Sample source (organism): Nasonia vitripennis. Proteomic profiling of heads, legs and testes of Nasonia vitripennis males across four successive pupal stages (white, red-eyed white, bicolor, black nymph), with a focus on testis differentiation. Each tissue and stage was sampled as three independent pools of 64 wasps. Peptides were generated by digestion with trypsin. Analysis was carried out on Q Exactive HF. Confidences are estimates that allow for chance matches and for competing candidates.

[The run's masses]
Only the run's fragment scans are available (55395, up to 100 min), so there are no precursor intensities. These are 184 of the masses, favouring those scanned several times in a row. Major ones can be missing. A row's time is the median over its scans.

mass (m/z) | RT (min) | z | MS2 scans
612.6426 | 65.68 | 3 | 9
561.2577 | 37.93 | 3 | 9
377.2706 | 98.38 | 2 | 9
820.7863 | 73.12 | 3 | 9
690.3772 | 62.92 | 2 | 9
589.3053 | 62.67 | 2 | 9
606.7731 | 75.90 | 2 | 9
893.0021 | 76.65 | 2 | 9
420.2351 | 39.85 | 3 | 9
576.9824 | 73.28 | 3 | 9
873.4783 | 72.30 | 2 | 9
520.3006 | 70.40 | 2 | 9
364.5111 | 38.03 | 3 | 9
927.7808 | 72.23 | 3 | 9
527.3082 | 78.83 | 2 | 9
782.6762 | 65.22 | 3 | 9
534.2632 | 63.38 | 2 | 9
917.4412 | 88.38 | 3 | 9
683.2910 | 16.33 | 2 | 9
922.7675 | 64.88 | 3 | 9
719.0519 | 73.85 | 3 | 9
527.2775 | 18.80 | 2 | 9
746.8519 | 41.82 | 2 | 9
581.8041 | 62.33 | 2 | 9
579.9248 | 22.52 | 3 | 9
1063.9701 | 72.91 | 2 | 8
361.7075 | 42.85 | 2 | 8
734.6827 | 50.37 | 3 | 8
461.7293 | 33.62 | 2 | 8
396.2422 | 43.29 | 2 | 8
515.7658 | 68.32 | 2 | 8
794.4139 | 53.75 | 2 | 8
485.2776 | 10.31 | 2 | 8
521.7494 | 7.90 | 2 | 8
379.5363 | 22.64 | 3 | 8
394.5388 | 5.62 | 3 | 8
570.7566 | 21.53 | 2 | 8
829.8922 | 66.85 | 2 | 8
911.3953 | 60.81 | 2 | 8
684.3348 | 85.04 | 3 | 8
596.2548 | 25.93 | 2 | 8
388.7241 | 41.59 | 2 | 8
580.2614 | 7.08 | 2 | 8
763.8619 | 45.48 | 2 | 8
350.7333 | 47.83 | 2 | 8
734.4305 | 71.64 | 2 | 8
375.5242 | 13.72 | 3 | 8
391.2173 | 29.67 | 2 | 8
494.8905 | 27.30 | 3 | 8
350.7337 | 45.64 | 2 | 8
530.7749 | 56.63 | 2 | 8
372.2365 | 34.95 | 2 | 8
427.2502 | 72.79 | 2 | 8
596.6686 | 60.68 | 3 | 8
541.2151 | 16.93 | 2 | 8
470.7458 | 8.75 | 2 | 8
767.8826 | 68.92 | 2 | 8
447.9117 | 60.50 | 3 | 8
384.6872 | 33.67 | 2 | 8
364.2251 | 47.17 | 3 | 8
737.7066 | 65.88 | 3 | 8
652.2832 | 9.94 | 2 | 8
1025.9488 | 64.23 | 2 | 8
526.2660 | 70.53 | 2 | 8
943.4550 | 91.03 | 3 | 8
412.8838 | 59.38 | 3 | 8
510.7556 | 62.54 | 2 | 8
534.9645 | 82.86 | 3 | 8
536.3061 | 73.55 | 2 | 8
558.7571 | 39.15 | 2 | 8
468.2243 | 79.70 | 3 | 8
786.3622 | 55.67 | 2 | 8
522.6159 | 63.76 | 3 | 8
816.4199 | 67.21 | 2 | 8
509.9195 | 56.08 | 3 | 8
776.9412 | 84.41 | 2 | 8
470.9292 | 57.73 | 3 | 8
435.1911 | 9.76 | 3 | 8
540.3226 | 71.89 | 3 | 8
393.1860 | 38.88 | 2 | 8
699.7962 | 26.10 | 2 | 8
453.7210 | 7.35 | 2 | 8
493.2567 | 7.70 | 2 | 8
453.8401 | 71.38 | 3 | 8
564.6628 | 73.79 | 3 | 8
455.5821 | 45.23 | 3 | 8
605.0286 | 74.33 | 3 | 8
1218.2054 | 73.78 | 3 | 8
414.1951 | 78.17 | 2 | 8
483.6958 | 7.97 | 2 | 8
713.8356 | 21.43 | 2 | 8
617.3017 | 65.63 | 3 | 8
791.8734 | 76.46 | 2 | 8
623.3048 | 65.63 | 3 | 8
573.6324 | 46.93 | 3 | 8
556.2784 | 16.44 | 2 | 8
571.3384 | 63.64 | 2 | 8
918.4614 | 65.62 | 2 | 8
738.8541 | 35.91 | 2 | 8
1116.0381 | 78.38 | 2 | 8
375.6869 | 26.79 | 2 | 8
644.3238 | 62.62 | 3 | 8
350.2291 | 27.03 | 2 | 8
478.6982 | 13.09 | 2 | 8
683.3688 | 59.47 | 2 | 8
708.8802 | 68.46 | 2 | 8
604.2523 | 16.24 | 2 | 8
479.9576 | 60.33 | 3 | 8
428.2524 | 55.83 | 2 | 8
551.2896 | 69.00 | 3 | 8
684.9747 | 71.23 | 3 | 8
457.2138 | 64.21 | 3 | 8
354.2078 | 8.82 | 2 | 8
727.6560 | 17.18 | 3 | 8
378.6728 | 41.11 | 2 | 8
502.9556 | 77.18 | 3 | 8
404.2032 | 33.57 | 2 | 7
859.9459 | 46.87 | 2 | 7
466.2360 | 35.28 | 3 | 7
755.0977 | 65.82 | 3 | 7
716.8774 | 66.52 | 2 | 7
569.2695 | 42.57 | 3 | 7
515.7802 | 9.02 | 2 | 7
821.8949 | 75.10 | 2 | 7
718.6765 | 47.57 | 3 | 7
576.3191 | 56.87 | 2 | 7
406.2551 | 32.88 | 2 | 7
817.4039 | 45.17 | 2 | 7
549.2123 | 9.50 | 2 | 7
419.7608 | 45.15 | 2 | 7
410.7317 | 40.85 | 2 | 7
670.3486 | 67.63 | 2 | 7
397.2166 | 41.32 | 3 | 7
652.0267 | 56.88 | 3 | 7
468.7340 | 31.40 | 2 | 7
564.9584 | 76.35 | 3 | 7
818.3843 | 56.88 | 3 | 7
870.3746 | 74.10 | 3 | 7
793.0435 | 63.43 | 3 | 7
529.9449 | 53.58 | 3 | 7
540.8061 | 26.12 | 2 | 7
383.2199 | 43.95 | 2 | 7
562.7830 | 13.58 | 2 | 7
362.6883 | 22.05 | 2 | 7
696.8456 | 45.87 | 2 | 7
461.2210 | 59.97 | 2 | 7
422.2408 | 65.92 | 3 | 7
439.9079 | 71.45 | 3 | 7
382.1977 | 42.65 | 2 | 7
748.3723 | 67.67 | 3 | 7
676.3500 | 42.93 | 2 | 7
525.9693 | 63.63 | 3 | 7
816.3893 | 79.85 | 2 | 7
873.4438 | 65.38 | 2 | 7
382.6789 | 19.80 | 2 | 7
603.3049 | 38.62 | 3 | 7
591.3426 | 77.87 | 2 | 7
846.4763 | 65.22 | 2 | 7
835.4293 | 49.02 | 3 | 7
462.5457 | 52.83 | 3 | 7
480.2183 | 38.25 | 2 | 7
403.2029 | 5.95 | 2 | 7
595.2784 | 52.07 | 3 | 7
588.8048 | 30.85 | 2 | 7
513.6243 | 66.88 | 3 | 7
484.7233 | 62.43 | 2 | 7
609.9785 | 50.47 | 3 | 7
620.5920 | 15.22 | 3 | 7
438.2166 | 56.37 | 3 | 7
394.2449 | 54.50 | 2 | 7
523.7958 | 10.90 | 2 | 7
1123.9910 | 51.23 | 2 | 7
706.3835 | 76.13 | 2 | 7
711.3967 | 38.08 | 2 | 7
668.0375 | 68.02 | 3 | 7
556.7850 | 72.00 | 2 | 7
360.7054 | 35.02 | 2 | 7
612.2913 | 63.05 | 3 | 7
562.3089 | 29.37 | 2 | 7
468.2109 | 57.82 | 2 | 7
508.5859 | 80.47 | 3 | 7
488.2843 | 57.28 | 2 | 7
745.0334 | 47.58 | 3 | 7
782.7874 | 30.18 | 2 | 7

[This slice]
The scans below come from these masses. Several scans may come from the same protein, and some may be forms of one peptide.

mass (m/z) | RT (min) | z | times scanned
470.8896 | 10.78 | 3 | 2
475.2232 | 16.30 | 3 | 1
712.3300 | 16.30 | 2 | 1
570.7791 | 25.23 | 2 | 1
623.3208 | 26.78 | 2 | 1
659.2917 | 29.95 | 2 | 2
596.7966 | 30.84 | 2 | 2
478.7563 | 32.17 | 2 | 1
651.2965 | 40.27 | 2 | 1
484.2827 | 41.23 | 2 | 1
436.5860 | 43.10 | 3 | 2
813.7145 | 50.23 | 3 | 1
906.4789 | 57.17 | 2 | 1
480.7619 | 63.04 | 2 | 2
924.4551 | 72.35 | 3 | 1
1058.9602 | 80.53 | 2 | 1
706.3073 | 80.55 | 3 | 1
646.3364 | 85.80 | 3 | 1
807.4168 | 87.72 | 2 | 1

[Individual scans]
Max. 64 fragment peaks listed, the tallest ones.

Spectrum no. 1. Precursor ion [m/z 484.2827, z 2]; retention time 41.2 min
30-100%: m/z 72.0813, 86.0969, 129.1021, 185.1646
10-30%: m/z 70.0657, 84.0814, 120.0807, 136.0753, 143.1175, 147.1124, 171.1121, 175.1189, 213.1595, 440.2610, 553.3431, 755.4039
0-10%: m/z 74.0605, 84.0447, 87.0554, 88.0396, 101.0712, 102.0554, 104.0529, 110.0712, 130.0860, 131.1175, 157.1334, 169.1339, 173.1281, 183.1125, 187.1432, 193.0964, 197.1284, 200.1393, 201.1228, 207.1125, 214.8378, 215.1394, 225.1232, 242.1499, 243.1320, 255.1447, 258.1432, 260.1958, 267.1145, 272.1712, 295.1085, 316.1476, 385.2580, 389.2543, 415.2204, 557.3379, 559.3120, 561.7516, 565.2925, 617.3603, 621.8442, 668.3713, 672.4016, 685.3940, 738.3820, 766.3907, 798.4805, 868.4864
Ions assigned: 70.0657 immonium P; 72.0813 immonium V; 86.0969 immonium L/I; 88.0396 immonium D; 173.1281 int(LS-CO); 175.1189 y1; 183.1125 int(LS-H2O); 185.1646 a2; 201.1228 int(LS); 213.1595 b2; 255.1447 y2-NH3; 272.1712 y2; 316.1476 int(LSD); 415.2204 b4; 440.2610 y4; 553.3431 y5; 668.3713 y6; 738.3820 y7-NH3; 755.4039 y7; 868.4864 y8
Interpretation: VLSDLPAPR (very high)
Source protein: AAA+ ATPase domain-containing protein (A0A7M7H196)

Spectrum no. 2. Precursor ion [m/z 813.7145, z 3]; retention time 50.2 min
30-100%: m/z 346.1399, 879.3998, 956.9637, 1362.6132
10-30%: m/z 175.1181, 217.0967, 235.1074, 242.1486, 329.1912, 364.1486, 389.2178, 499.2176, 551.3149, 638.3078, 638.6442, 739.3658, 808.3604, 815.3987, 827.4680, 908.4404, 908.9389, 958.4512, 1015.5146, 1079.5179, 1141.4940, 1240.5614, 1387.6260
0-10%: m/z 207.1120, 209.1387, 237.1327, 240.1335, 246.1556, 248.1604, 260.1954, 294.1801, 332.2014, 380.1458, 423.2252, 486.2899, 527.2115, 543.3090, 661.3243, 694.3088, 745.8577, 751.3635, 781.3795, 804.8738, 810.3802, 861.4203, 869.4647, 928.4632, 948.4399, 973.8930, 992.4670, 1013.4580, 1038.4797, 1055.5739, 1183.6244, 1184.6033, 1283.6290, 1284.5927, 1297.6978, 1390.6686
Ions assigned: 175.1181 y1; 207.1120 a2; 217.0967 b2-H2O; 235.1074 b2; 294.1801 int(PPV); 346.1399 b3-H2O; 364.1486 b3; 380.1458 int(SEY); 423.2252 int(PPVE); 499.2176 a4; 527.2115 b4; 551.3149 int(PPVEK); 745.8577 y13++; 751.3635 y7; 810.3802 y14++; 861.4203 y8-H2O; 879.3998 b15-H2O++; 908.4404 y16++; 908.9389 y16++ M+1; 948.4399 y17-NH3++; 956.9637 y17++; 1038.4797 y18++; 1362.6132 y12
Interpretation: FSEYPPVEKPC(cam)PEQSASFPSR (high)
Source protein: ABC-type glutathione-S-conjugate transporter (A0A7M7M264)

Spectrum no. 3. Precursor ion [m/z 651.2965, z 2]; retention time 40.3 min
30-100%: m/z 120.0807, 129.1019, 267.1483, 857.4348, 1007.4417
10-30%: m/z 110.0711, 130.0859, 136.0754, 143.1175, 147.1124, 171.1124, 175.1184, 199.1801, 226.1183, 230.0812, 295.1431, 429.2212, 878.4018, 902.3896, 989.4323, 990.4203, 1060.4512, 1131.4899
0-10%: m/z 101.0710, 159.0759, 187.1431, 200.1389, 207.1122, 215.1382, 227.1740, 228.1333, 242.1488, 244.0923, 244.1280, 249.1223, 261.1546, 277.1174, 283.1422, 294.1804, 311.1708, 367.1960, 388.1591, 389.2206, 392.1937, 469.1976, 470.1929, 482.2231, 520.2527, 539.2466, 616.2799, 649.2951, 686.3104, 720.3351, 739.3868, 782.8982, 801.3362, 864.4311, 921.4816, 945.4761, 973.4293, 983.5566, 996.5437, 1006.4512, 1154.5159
Ions assigned: 101.0710 immonium Q; 120.0807 immonium F; 129.1019 y1-H2O; 130.0859 y1-NH3; 147.1124 y1; 159.0759 int(GT); 244.1280 y2-NH3; 249.1223 int(FE-CO); 261.1546 y2; 267.1483 a2; 277.1174 int(FE); 295.1431 b2; 392.1937 y3; 520.2527 y4; 649.2951 y5; 720.3351 y6; 878.4018 y8; 989.4323 y9-H2O; 990.4203 y9-NH3; 1007.4417 y9; 1154.5159 y10
Interpretation: FFEGTAEQMNK (very high)
Source protein: hydroxyacylglutathione hydrolase (100118152, A0A7M7G347)

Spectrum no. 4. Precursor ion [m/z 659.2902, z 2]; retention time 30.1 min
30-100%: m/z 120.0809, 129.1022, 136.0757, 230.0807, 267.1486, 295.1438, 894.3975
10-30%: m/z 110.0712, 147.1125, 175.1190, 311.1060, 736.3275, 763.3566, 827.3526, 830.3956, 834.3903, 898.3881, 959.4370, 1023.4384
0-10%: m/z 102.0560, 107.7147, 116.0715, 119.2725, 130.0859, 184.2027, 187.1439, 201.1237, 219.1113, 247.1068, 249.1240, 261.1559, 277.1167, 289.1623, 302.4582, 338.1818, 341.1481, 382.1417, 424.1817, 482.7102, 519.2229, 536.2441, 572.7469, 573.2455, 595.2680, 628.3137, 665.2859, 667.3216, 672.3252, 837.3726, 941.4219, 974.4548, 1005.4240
Compared with scan 3, this peptide measures about 15.99 Da heavier. Recurring here: that scan's b2, y1 and y2. Moved by the same mass: scan 3's y4 to 536.2441, y5 to 665.2859, y6 to 736.3275, y8 to 894.3975, y9 to 1023.4384.
Ions assigned: 102.0560 immonium E; 120.0809 immonium F; 129.1022 y1-H2O; 130.0859 y1-NH3; 147.1125 y1; 249.1240 int(FE-CO); 261.1559 y2; 267.1486 a2; 277.1167 int(FE); 295.1438 b2; 424.1817 b3; 519.2229 y4-NH3; 536.2441 y4; 665.2859 y5; 672.3252 y6-CH4SO; 736.3275 y6; 830.3956 y8-CH4SO; 837.3726 y7; 894.3975 y8; 959.4370 y9-CH4SO; 1005.4240 y9-H2O; 1023.4384 y9
Interpretation: FFEGTAEQM(ox)NK (very high)
Source protein: hydroxyacylglutathione hydrolase (100118152, A0A7M7G347)

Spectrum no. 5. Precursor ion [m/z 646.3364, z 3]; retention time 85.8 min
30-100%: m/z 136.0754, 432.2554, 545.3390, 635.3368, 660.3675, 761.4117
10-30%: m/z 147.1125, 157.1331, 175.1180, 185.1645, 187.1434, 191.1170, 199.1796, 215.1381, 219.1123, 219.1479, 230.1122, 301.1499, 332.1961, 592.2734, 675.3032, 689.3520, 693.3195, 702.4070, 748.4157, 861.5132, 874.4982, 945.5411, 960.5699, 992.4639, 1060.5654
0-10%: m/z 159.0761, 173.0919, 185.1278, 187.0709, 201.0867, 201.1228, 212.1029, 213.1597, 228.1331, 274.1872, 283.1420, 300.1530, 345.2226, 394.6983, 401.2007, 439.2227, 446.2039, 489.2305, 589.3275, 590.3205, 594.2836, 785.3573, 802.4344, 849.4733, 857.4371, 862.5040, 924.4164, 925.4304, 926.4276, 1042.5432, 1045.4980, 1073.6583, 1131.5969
Ions assigned: 136.0754 immonium Y; 157.1331 int(LA-CO); 159.0761 int(SA); 175.1180 y1; 185.1278 int(LA); 187.0709 int(AD); 187.1434 int(TL-CO); 201.1228 int(LS); 212.1029 b2-H2O; 215.1381 int(TL); 230.1122 b2; 274.1872 y2; 283.1420 b3-H2O; 300.1530 int(LAD); 301.1499 b3; 345.2226 y3; 401.2007 int(TLAD); 432.2554 y4; 446.2039 b4-H2O; 545.3390 y5; 592.2734 b5; 660.3675 y6; 675.3032 b6-H2O; 693.3195 b6; 761.4117 y7; 874.4982 y8; 945.5411 y9; 992.4639 b9; 1042.5432 y10-H2O; 1045.4980 b10-H2O; 1060.5654 y10; 1131.5969 y11
Interpretation: TQAYQTLADALTDLSAVR (very high)
Source protein: AAA+ ATPase domain-containing protein (A0A7M7H196)

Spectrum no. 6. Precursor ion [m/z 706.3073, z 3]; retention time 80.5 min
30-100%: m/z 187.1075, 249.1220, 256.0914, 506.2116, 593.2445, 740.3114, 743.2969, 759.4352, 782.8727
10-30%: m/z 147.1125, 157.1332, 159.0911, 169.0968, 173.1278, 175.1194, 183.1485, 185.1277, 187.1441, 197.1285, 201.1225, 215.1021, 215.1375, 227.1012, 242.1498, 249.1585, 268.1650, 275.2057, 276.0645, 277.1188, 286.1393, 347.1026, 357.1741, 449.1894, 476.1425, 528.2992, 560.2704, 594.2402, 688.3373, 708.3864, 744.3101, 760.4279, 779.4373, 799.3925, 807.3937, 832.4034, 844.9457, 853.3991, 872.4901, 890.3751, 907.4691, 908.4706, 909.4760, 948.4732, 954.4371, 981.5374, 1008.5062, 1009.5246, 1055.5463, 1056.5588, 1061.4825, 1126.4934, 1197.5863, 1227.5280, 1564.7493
Ions assigned: 175.1194 y1; 268.1650 int(PAV); 276.0645 b2; 347.1026 b3; 449.1894 y4; 476.1425 b4; 506.2116 y5; 593.2445 y6; 740.3114 y7; 743.2969 b7; 853.3991 y8; 890.3751 b8; 954.4371 y9; 1126.4934 y11; 1227.5280 y12
Interpretation: DC(cam)AEPAVFTGDTLFSGGC(cam)GR (very high)
Source protein: hydroxyacylglutathione hydrolase (100118152, A0A7M7G347)

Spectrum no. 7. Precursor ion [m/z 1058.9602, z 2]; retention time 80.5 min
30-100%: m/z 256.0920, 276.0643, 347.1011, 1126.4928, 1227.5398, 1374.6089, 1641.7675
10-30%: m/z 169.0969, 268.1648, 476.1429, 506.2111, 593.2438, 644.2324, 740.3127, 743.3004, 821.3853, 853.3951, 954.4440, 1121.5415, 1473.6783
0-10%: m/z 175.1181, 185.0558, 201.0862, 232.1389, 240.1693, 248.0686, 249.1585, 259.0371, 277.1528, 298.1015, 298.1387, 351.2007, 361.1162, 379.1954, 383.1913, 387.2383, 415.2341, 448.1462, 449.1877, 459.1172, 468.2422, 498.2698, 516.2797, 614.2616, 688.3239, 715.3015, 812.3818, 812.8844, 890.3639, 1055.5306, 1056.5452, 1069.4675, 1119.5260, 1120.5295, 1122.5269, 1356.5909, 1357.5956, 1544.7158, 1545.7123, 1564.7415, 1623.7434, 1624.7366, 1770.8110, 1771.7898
The same neutral mass as scan 6, at another charge and at about the same time. Shared peaks include scan 6's y4, y5, y6, y7, y8, y9, y11 and y12.
Ions assigned: 169.0969 int(PA); 175.1181 y1; 201.0862 int(AE); 232.1389 y2; 248.0686 a2; 268.1648 int(PAV); 276.0643 b2; 298.1387 int(AEP); 347.1011 b3; 361.1162 int(C(cam)AE); 415.2341 int(PAVF); 448.1462 a4; 449.1877 y4; 476.1429 b4; 506.2111 y5; 516.2797 int(PAVFT); 593.2438 y6; 644.2324 b6; 715.3015 a7; 740.3127 y7; 743.3004 b7; 812.3818 y16-H2O++; 812.8844 y16-H2O++ M+1; 821.3853 y16++; 853.3951 y8; 890.3639 b8; 954.4440 y9; 1069.4675 y10; 1126.4928 y11; 1227.5398 y12; 1356.5909 y13-H2O; 1357.5956 y13-H2O M+1; 1374.6089 y13; 1473.6783 y14; 1544.7158 y15; 1545.7123 y15 M+1; 1623.7434 y16-H2O; 1624.7366 y16-NH3; 1641.7675 y16; 1770.8110 y17
Interpretation: DC(cam)AEPAVFTGDTLFSGGC(cam)GR (very high)
Source protein: hydroxyacylglutathione hydrolase (100118152, A0A7M7G347)

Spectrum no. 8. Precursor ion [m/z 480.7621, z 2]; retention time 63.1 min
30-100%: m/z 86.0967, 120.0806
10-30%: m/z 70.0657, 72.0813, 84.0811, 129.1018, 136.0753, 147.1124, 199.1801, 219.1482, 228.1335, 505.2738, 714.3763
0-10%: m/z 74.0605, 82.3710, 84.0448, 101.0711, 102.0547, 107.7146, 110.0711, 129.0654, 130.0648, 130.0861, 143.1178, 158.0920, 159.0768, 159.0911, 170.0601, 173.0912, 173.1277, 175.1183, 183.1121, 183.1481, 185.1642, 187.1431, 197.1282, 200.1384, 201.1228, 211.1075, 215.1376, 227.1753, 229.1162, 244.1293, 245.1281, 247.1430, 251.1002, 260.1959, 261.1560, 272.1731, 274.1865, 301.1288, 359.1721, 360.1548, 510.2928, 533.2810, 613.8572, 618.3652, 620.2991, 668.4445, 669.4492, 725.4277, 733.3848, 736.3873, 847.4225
Ions assigned: 70.0657 immonium P; 84.0811 immonium K-NH3; 86.0967 immonium L/I; 120.0806 immonium F; 129.1018 y1-H2O; 130.0861 y1-NH3; 147.1124 y1; 200.1384 a2; 201.1228 int(LD-CO); 211.1075 b2-NH3; 228.1335 b2; 229.1162 int(LD); 244.1293 y2-NH3; 245.1281 int(PF); 261.1560 y2; 359.1721 int(PFN); 360.1548 int(DPF); 505.2738 y4; 620.2991 y5; 733.3848 y6; 847.4225 y7
Interpretation: LNLDPFNK (very high)
Source protein: ABC-type glutathione-S-conjugate transporter (A0A7M7M264)

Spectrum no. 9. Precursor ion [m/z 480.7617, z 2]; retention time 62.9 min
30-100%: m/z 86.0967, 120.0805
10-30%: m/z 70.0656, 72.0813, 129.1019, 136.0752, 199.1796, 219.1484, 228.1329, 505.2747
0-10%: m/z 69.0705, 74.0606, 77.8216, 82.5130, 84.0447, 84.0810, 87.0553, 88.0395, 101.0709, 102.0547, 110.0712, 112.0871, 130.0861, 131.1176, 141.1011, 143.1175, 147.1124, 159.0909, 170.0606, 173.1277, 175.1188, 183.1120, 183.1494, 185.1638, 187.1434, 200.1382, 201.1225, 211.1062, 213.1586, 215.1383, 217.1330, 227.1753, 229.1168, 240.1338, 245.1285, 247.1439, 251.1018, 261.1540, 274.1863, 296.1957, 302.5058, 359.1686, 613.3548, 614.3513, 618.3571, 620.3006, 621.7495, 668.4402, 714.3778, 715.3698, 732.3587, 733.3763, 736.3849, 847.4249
Same precursor as scan 8 and at about the same time. Recurring here: scan 8's b2, y1, y2, y4, y5, y6 and y7.
Ions assigned: 70.0656 immonium P; 84.0810 immonium K-NH3; 86.0967 immonium L/I; 87.0553 immonium N; 88.0395 immonium D; 120.0805 immonium F; 129.1019 y1-H2O; 130.0861 y1-NH3; 147.1124 y1; 200.1382 a2; 201.1225 int(LD-CO); 211.1062 b2-NH3; 217.1330 int(PF-CO); 228.1329 b2; 229.1168 int(LD); 245.1285 int(PF); 261.1540 y2; 359.1686 int(PFN); 505.2747 y4; 620.3006 y5; 715.3698 y6-H2O; 733.3763 y6; 847.4249 y7
Interpretation: LNLDPFNK (very high)
Source protein: ABC-type glutathione-S-conjugate transporter (A0A7M7M264)

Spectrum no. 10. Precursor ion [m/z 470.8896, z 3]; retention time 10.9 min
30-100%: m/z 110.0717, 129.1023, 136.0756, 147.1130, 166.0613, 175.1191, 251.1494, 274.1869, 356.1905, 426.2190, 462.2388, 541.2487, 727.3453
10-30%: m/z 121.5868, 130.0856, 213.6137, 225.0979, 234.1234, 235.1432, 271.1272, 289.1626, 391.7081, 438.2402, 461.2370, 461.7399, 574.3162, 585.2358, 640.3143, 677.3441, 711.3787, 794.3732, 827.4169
Ions assigned: 110.0717 immonium H; 175.1191 y1; 213.6137 y3++; 225.0979 int(HS); 251.1494 b2; 271.1272 y4++; 289.1626 y2; 426.2190 y3; 541.2487 y4; 640.3143 y5; 727.3453 y6
Interpretation: IHSSC(cam)VSVDHNR (very high)
Source protein: hydroxyacylglutathione hydrolase (100118152, A0A7M7G347)

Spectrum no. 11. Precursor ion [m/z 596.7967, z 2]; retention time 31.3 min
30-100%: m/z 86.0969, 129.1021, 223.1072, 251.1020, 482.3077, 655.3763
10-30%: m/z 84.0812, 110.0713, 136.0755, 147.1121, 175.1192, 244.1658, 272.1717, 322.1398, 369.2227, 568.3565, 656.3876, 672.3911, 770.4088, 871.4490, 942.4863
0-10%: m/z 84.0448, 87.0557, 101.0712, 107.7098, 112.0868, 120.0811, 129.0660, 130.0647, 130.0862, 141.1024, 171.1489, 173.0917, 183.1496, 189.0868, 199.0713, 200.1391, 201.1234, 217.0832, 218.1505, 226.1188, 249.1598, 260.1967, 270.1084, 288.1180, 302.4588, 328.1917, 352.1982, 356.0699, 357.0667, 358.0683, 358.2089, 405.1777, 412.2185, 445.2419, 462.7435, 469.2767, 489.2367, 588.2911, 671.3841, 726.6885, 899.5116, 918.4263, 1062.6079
Ions assigned: 84.0812 immonium K-NH3; 86.0969 immonium L/I; 87.0557 immonium N; 129.1021 y1-H2O; 130.0862 y1-NH3; 136.0755 immonium Y; 147.1121 y1; 173.0917 int(AT); 189.0868 int(TD-CO); 199.0713 int(TD-H2O); 201.1234 int(IS); 217.0832 int(TD); 223.1072 a2; 244.1658 y2; 251.1020 b2; 270.1084 int(ATD-H2O); 288.1180 int(ATD); 322.1398 b3; 328.1917 y6++; 358.2089 y3; 405.1777 b4-H2O; 412.2185 int(PISN); 445.2419 y4; 462.7435 y9-H2O++; 655.3763 y6; 770.4088 y7; 871.4490 y8; 942.4863 y9
Interpretation: SYATDPISNPK (very high)
Source protein: AAA+ ATPase domain-containing protein (A0A7M7H196)

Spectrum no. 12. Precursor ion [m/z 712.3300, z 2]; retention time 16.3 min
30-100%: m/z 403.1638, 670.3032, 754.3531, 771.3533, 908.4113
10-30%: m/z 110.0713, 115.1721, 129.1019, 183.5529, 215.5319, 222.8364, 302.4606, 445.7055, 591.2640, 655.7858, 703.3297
Ions assigned: 110.0713 immonium H; 403.1638 b3; 445.7055 y7-H2O++; 591.2640 y9++; 655.7858 y10++; 670.3032 y5; 703.3297 precursor-H2O++; 754.3531 b6; 771.3533 y6; 908.4113 y7
Interpretation: IEC(cam)LHTPC(cam)HTR (very high)
Source protein: hydroxyacylglutathione hydrolase (100118152, A0A7M7G347)

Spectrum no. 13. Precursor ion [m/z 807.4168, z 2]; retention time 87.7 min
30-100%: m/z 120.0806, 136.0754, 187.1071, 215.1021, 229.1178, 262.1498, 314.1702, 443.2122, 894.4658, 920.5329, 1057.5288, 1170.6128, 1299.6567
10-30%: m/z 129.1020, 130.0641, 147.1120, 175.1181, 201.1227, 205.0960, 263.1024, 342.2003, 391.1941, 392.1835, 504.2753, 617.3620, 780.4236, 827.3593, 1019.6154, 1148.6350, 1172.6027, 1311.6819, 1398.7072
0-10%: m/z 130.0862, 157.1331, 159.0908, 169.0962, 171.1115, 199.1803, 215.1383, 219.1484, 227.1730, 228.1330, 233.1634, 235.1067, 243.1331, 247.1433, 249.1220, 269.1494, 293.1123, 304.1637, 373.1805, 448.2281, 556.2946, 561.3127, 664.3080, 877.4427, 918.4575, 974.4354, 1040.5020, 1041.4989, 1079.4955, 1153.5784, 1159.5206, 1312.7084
Ions assigned: 136.0754 immonium Y; 175.1181 y1; 187.1071 a2; 199.1803 int(LL-CO); 201.1227 int(VE-CO); 215.1021 b2; 215.1383 int(EL-CO); 227.1730 int(LL); 229.1178 int(VE); 243.1331 int(EL); 262.1498 y2; 314.1702 b3; 342.2003 int(VEL); 373.1805 y3-H2O; 391.1941 y3; 443.2122 b4; 504.2753 y4; 556.2946 b5; 617.3620 y5; 780.4236 y6; 877.4427 y7-NH3; 894.4658 y7; 1040.5020 y8-NH3; 1041.4989 y8-NH3 M+1; 1057.5288 y8; 1153.5784 y9-NH3; 1170.6128 y9; 1299.6567 y10; 1398.7072 y11
Interpretation: DVVELYNYLLESR via the M+1 peak (very high)
Source protein: AAA+ ATPase domain-containing protein (A0A7M7H196)

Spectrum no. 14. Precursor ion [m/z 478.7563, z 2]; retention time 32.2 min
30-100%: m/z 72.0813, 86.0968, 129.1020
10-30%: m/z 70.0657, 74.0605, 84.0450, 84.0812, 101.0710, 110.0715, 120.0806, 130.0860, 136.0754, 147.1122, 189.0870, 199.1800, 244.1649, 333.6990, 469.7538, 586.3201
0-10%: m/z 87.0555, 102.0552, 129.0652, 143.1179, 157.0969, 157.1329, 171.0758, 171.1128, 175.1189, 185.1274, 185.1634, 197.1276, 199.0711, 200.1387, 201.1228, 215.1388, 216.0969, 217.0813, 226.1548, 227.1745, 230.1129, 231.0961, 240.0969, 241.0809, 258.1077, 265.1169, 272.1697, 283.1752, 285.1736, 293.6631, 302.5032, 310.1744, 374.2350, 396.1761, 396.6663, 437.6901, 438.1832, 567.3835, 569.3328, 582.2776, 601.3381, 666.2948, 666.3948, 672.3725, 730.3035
Ions assigned: 70.0657 immonium P; 84.0450 immonium E-H2O; 84.0812 immonium K-NH3; 86.0968 immonium L/I; 87.0555 immonium N; 101.0710 a1; 102.0552 immonium E; 129.1020 y1-H2O; 130.0860 y1-NH3; 147.1122 y1; 230.1129 a2; 240.0969 b2-H2O; 241.0809 b2-NH3; 258.1077 b2; 293.6631 y5++; 374.2350 y3; 469.7538 precursor-H2O++; 586.3201 y5
Interpretation: QELPDNLK (very high)
Source protein: AAA+ ATPase domain-containing protein (A0A7M7H196)

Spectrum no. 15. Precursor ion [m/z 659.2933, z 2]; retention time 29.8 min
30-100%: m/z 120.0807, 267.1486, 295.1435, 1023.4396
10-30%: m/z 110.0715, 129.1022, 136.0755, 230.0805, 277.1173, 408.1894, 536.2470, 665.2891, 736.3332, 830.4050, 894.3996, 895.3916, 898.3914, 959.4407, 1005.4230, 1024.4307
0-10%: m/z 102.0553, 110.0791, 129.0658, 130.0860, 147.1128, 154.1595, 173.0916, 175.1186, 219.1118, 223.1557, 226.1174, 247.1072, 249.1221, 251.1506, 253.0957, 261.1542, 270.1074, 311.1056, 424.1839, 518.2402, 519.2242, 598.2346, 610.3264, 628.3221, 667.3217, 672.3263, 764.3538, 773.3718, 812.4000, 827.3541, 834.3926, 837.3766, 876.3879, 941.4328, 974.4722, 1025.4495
Same precursor as scan 4 and at about the same time. The peaks in common include scan 4's y1, y2, y4, y5, y6, y7, y8 and y9.
Ions assigned: 102.0553 immonium E; 120.0807 immonium F; 129.1022 y1-H2O; 130.0860 y1-NH3; 147.1128 y1; 173.0916 int(TA); 249.1221 int(FE-CO); 261.1542 y2; 267.1486 a2; 277.1173 int(FE); 295.1435 b2; 408.1894 y3; 424.1839 b3; 518.2402 y4-H2O; 519.2242 y4-NH3; 536.2470 y4; 665.2891 y5; 672.3263 y6-CH4SO; 736.3332 y6; 773.3718 y7-CH4SO; 837.3766 y7; 876.3879 y8-H2O; 894.3996 y8; 959.4407 y9-CH4SO; 1005.4230 y9-H2O; 1023.4396 y9
Interpretation: FFEGTAEQM(ox)NK (very high)
Source protein: hydroxyacylglutathione hydrolase (100118152, A0A7M7G347)

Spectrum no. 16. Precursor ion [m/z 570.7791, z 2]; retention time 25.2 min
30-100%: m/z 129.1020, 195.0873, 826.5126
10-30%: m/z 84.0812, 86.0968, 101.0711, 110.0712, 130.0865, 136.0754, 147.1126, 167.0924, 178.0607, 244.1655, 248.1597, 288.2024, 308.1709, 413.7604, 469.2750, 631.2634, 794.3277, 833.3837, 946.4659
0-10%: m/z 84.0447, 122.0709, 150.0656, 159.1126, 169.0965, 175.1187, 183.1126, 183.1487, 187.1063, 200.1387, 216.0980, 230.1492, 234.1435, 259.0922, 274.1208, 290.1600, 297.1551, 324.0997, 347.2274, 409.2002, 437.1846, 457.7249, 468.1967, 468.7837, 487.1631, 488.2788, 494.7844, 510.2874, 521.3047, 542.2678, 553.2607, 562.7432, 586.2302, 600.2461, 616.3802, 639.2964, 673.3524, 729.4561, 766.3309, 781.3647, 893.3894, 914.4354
Ions assigned: 84.0812 immonium K-NH3; 86.0968 immonium L/I; 110.0712 immonium H; 129.1020 y1-H2O; 130.0865 y1-NH3; 136.0754 immonium Y; 147.1126 y1; 167.0924 a2; 195.0873 b2; 230.1492 y2-H2O; 248.1597 y2; 274.1208 int(IC(cam)); 290.1600 b3-H2O; 308.1709 b3; 324.0997 int(C(cam)Y); 347.2274 y3; 437.1846 int(IC(cam)Y); 468.1967 b4; 487.1631 int(C(cam)YY); 510.2874 y4; 542.2678 y8++; 586.2302 int(C(cam)YYV); 600.2461 int(IC(cam)YY); 631.2634 b5; 673.3524 y5; 766.3309 a6; 794.3277 b6; 833.3837 y6; 893.3894 b7; 946.4659 y7
Interpretation: GHIC(cam)YYVTK (very high)
Source protein: hydroxyacylglutathione hydrolase (100118152, A0A7M7G347)

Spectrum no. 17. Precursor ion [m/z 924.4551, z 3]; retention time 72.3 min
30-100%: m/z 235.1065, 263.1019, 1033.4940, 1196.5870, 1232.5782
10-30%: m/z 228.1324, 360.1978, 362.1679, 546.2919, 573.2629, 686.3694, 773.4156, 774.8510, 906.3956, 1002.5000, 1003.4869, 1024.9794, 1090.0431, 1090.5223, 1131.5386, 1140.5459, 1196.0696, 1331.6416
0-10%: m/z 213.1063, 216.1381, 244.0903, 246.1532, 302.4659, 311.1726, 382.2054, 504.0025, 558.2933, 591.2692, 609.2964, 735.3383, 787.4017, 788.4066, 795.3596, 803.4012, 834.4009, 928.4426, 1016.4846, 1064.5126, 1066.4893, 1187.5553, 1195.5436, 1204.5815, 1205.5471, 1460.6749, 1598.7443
Ions assigned: 228.1324 int(VQ); 235.1065 a2; 244.0903 int(EGG); 263.1019 b2; 360.1978 y3; 362.1679 b3; 382.2054 int(LPNG); 546.2919 y5; 573.2629 b5-H2O; 591.2692 b5; 773.4156 y7; 834.4009 y16-NH3++; 928.4426 y9-NH3; 1002.5000 y10; 1024.9794 y20-NH3++; 1033.4940 y20++; 1090.0431 y21++; 1131.5386 y11; 1140.5459 y22++; 1196.0696 y23-NH3++; 1196.5870 b23-H2O++; 1204.5815 y23++; 1205.5471 b23++; 1232.5782 y12; 1331.6416 y13; 1460.6749 y14
Interpretation: DFVQTLPNGLSHEVTEGGDNLSVGQR via the M+2 peak (very high)
Source protein: ABC-type glutathione-S-conjugate transporter (A0A7M7M264)

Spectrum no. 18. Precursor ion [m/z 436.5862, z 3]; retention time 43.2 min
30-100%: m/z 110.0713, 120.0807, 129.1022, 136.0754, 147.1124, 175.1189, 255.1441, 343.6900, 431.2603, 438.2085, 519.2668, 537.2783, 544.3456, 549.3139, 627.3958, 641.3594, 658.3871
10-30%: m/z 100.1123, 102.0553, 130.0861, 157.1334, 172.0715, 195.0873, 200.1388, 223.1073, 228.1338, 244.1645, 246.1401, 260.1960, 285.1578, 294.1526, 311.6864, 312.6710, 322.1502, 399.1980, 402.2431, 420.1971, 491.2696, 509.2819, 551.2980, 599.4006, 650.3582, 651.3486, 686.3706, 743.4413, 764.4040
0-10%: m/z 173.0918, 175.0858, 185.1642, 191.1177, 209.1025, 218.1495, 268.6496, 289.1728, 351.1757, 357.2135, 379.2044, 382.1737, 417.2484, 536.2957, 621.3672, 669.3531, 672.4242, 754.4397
Ions assigned: 110.0713 immonium H; 129.1022 a2; 130.0861 y1-NH3; 147.1124 y1; 172.0715 int(GN); 195.0873 int(GH); 200.1388 int(IN-CO); 228.1338 int(IN); 260.1960 y2; 294.1526 b3; 351.1757 b4; 357.2135 y3-NH3; 399.1980 int(NLGN); 420.1971 b5-H2O; 431.2603 y4; 438.2085 b5; 509.2819 a6; 519.2668 b6-H2O; 537.2783 b6; 544.3456 y5; 641.3594 y6-NH3; 650.3582 b7; 658.3871 y6; 754.4397 y7-NH3; 764.4040 b8
Interpretation: VGHGSVINLGNLK (very high)
Source protein: hydroxyacylglutathione hydrolase (100118152, A0A7M7G347)

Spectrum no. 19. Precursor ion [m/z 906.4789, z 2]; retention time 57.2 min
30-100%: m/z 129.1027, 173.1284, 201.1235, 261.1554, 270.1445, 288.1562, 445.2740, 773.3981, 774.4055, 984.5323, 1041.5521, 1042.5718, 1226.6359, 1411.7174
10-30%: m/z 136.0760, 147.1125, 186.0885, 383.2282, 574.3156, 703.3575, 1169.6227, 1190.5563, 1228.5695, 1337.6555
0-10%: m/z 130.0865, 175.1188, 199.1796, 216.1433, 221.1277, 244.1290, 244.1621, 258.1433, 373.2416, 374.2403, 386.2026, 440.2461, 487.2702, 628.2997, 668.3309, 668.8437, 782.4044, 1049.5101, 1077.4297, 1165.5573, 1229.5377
Ions assigned: 129.1027 y1-H2O; 130.0865 y1-NH3; 147.1125 y1; 173.1284 a2; 186.0885 int(GQ); 201.1235 b2; 244.1290 y2-NH3; 258.1433 int(SLG); 261.1554 y2; 270.1445 b3-H2O; 288.1562 b3; 374.2403 y3; 383.2282 b4-H2O; 386.2026 int(SLGQ); 440.2461 b5-H2O; 445.2740 y4; 574.3156 y5; 668.8437 y13-H2O++; 703.3575 y6; 774.4055 y7; 984.5323 y9; 1041.5521 y10; 1169.6227 y11; 1226.6359 y12; 1337.6555 y13-NH3; 1411.7174 y14
Interpretation: SISLGQGQGPIAEEAINK (very high)
Source protein: AAA+ ATPase domain-containing protein (A0A7M7H196)

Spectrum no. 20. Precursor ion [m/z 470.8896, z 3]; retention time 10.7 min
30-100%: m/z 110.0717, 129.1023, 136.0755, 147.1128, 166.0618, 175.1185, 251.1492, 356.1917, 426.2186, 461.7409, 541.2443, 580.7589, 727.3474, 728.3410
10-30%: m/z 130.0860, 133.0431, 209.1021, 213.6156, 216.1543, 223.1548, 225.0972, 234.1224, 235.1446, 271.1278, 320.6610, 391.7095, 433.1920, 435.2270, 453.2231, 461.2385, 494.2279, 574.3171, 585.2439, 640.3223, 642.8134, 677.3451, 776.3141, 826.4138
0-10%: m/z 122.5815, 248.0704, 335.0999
The same precursor as scan 10 and at about the same time. Shared peaks include that scan's b2, y1, y3, y3++, y4, y4++, y5 and y6.
Ions assigned: 110.0717 immonium H; 133.0431 immonium C(cam); 175.1185 y1; 213.6156 y3++; 223.1548 a2; 225.0972 int(HS); 248.0704 int(SC(cam)); 251.1492 b2; 271.1278 y4++; 320.6610 y5++; 335.0999 int(SSC(cam)); 426.2186 y3; 433.1920 y11+++; 541.2443 y4; 580.7589 y10++; 585.2439 b5; 640.3223 y5; 727.3474 y6; 826.4138 y7
Interpretation: IHSSC(cam)VSVDHNR (very high)
Source protein: hydroxyacylglutathione hydrolase (100118152, A0A7M7G347)

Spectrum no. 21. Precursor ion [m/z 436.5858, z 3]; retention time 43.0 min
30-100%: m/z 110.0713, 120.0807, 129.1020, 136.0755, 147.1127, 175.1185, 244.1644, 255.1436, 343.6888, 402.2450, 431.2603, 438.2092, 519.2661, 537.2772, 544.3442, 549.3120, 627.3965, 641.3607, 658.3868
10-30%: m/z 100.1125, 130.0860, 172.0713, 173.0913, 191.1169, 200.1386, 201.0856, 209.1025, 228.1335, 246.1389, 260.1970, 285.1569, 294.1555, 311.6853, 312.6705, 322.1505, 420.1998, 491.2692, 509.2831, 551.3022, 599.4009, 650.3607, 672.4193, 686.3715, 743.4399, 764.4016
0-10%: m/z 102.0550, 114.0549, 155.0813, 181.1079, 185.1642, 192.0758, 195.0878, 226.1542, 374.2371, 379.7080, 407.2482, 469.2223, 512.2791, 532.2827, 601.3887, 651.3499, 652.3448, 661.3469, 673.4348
Same precursor as scan 18 and at about the same time. The peaks in common include scan 18's b6, b7, b8, y1, y2, y4, y5 and y6.
Ions assigned: 110.0713 immonium H; 129.1020 a2; 130.0860 y1-NH3; 147.1127 y1; 172.0713 int(GN); 195.0878 int(GH); 200.1386 int(IN-CO); 228.1335 int(IN); 260.1970 y2; 285.1569 int(NLG); 294.1555 b3; 374.2371 y3; 420.1998 b5-H2O; 431.2603 y4; 438.2092 b5; 509.2831 a6; 519.2661 b6-H2O; 537.2772 b6; 544.3442 y5; 641.3607 y6-NH3; 650.3607 b7; 658.3868 y6; 764.4016 b8
Interpretation: VGHGSVINLGNLK (very high)
Source protein: hydroxyacylglutathione hydrolase (100118152, A0A7M7G347)

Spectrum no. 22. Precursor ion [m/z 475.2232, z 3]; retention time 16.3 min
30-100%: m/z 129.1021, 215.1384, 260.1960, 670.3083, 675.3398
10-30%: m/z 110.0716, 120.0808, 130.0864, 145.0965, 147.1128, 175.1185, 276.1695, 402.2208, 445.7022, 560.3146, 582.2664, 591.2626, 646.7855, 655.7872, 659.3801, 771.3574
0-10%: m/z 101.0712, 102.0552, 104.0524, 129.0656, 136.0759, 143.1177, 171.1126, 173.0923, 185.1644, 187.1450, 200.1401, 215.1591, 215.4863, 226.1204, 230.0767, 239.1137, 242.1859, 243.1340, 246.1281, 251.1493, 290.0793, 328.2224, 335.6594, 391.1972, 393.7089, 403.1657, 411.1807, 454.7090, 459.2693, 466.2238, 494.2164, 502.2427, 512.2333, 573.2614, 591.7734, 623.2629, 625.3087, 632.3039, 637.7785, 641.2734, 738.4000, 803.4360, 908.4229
Same neutral mass as scan 12, in a different charge state and at about the same time. Shared peaks include scan 12's b3, y5, y6, y7, y9++ and y10++.
Ions assigned: 102.0552 immonium E; 110.0716 immonium H; 175.1185 y1; 215.1384 a2; 243.1340 b2; 276.1695 y2; 335.6594 y5++; 403.1657 b3; 411.1807 int(C(cam)LH); 445.7022 y7-H2O++; 454.7090 y7++; 502.2427 y8-H2O++; 573.2614 y4; 582.2664 y9-H2O++; 591.2626 y9++; 646.7855 y10-H2O++; 655.7872 y10++; 670.3083 y5; 771.3574 y6; 908.4229 y7
Interpretation: IEC(cam)LHTPC(cam)HTR (very high)
Source protein: hydroxyacylglutathione hydrolase (100118152, A0A7M7G347)

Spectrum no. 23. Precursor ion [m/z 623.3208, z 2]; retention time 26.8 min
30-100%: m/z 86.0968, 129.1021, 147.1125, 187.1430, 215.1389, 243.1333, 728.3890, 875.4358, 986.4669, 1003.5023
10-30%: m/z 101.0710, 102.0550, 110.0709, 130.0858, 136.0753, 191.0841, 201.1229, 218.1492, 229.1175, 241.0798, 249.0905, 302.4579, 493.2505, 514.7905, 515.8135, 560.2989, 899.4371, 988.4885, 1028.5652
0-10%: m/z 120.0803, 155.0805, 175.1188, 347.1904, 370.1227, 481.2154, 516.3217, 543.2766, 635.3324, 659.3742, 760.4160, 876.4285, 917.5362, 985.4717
Ions assigned: 86.0968 immonium L/I; 101.0710 immonium Q; 102.0550 immonium E; 129.1021 y1-H2O; 130.0858 y1-NH3; 147.1125 y1; 201.1229 y2-NH3; 215.1389 a2; 218.1492 y2; 229.1175 int(VE); 243.1333 b2; 347.1904 y3; 493.2505 y9-H2O++; 543.2766 y5-NH3; 560.2989 y5; 659.3742 y6; 760.4160 y7; 875.4358 y8; 899.4371 b8; 986.4669 y9-NH3; 1003.5023 y9
Interpretation: IEQDTVNVEAK (very high)
Source protein: AAA+ ATPase domain-containing protein (A0A7M7H196)

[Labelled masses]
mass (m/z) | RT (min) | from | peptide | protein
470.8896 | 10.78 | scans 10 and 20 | IHSSC(cam)VSVDHNR | hydroxyacylglutathione hydrolase (A0A7M7G347)
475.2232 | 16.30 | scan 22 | IEC(cam)LHTPC(cam)HTR | hydroxyacylglutathione hydrolase (A0A7M7G347)
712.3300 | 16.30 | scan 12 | IEC(cam)LHTPC(cam)HTR | hydroxyacylglutathione hydrolase (A0A7M7G347)
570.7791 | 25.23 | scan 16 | GHIC(cam)YYVTK | hydroxyacylglutathione hydrolase (A0A7M7G347)
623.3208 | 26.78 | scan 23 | IEQDTVNVEAK | AAA+ ATPase domain-containing protein (A0A7M7H196)
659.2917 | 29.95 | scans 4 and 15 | FFEGTAEQM(ox)NK | hydroxyacylglutathione hydrolase (A0A7M7G347)
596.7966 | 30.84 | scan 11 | SYATDPISNPK | AAA+ ATPase domain-containing protein (A0A7M7H196)
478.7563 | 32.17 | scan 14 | QELPDNLK | AAA+ ATPase domain-containing protein (A0A7M7H196)
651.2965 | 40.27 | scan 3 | FFEGTAEQMNK | hydroxyacylglutathione hydrolase (A0A7M7G347)
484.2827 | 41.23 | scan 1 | VLSDLPAPR | AAA+ ATPase domain-containing protein (A0A7M7H196)
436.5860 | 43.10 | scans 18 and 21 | VGHGSVINLGNLK | hydroxyacylglutathione hydrolase (A0A7M7G347)
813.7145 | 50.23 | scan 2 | FSEYPPVEKPC(cam)PEQSASFPSR | ABC-type glutathione-S-conjugate transporter (A0A7M7M264)
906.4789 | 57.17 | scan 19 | SISLGQGQGPIAEEAINK | AAA+ ATPase domain-containing protein (A0A7M7H196)
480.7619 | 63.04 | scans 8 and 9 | LNLDPFNK | ABC-type glutathione-S-conjugate transporter (A0A7M7M264)
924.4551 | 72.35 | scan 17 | DFVQTLPNGLSHEVTEGGDNLSVGQR via the M+2 peak | ABC-type glutathione-S-conjugate transporter (A0A7M7M264)
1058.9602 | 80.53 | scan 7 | DC(cam)AEPAVFTGDTLFSGGC(cam)GR | hydroxyacylglutathione hydrolase (A0A7M7G347)
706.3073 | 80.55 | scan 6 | DC(cam)AEPAVFTGDTLFSGGC(cam)GR | hydroxyacylglutathione hydrolase (A0A7M7G347)
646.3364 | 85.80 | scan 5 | TQAYQTLADALTDLSAVR | AAA+ ATPase domain-containing protein (A0A7M7H196)
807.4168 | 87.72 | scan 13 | DVVELYNYLLESR via the M+1 peak | AAA+ ATPase domain-containing protein (A0A7M7H196)

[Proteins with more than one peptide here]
- Scans 1, 5, 11, 13, 14, 19 and 23: 7 peptides of AAA+ ATPase domain-containing protein (A0A7M7H196). These scans cover residues 583-595, 795-803, 1418-1425, 1596-1613, 2594-2604, 3429-3446 and 3524-3534 of its 3999 residues.
- Scans 2, 8, 9 and 17: 3 peptides of ABC-type glutathione-S-conjugate transporter (A0A7M7M264). These scans cover residues 194-214, 1399-1406 and 1423-1448 of its 1547 residues.
- Scans 3, 4, 6, 7, 10, 12, 15, 16, 18, 20, 21 and 22: 6 peptides of hydroxyacylglutathione hydrolase (100118152, A0A7M7G347). These scans cover residues 36-47 and 136-199 of its 302 residues.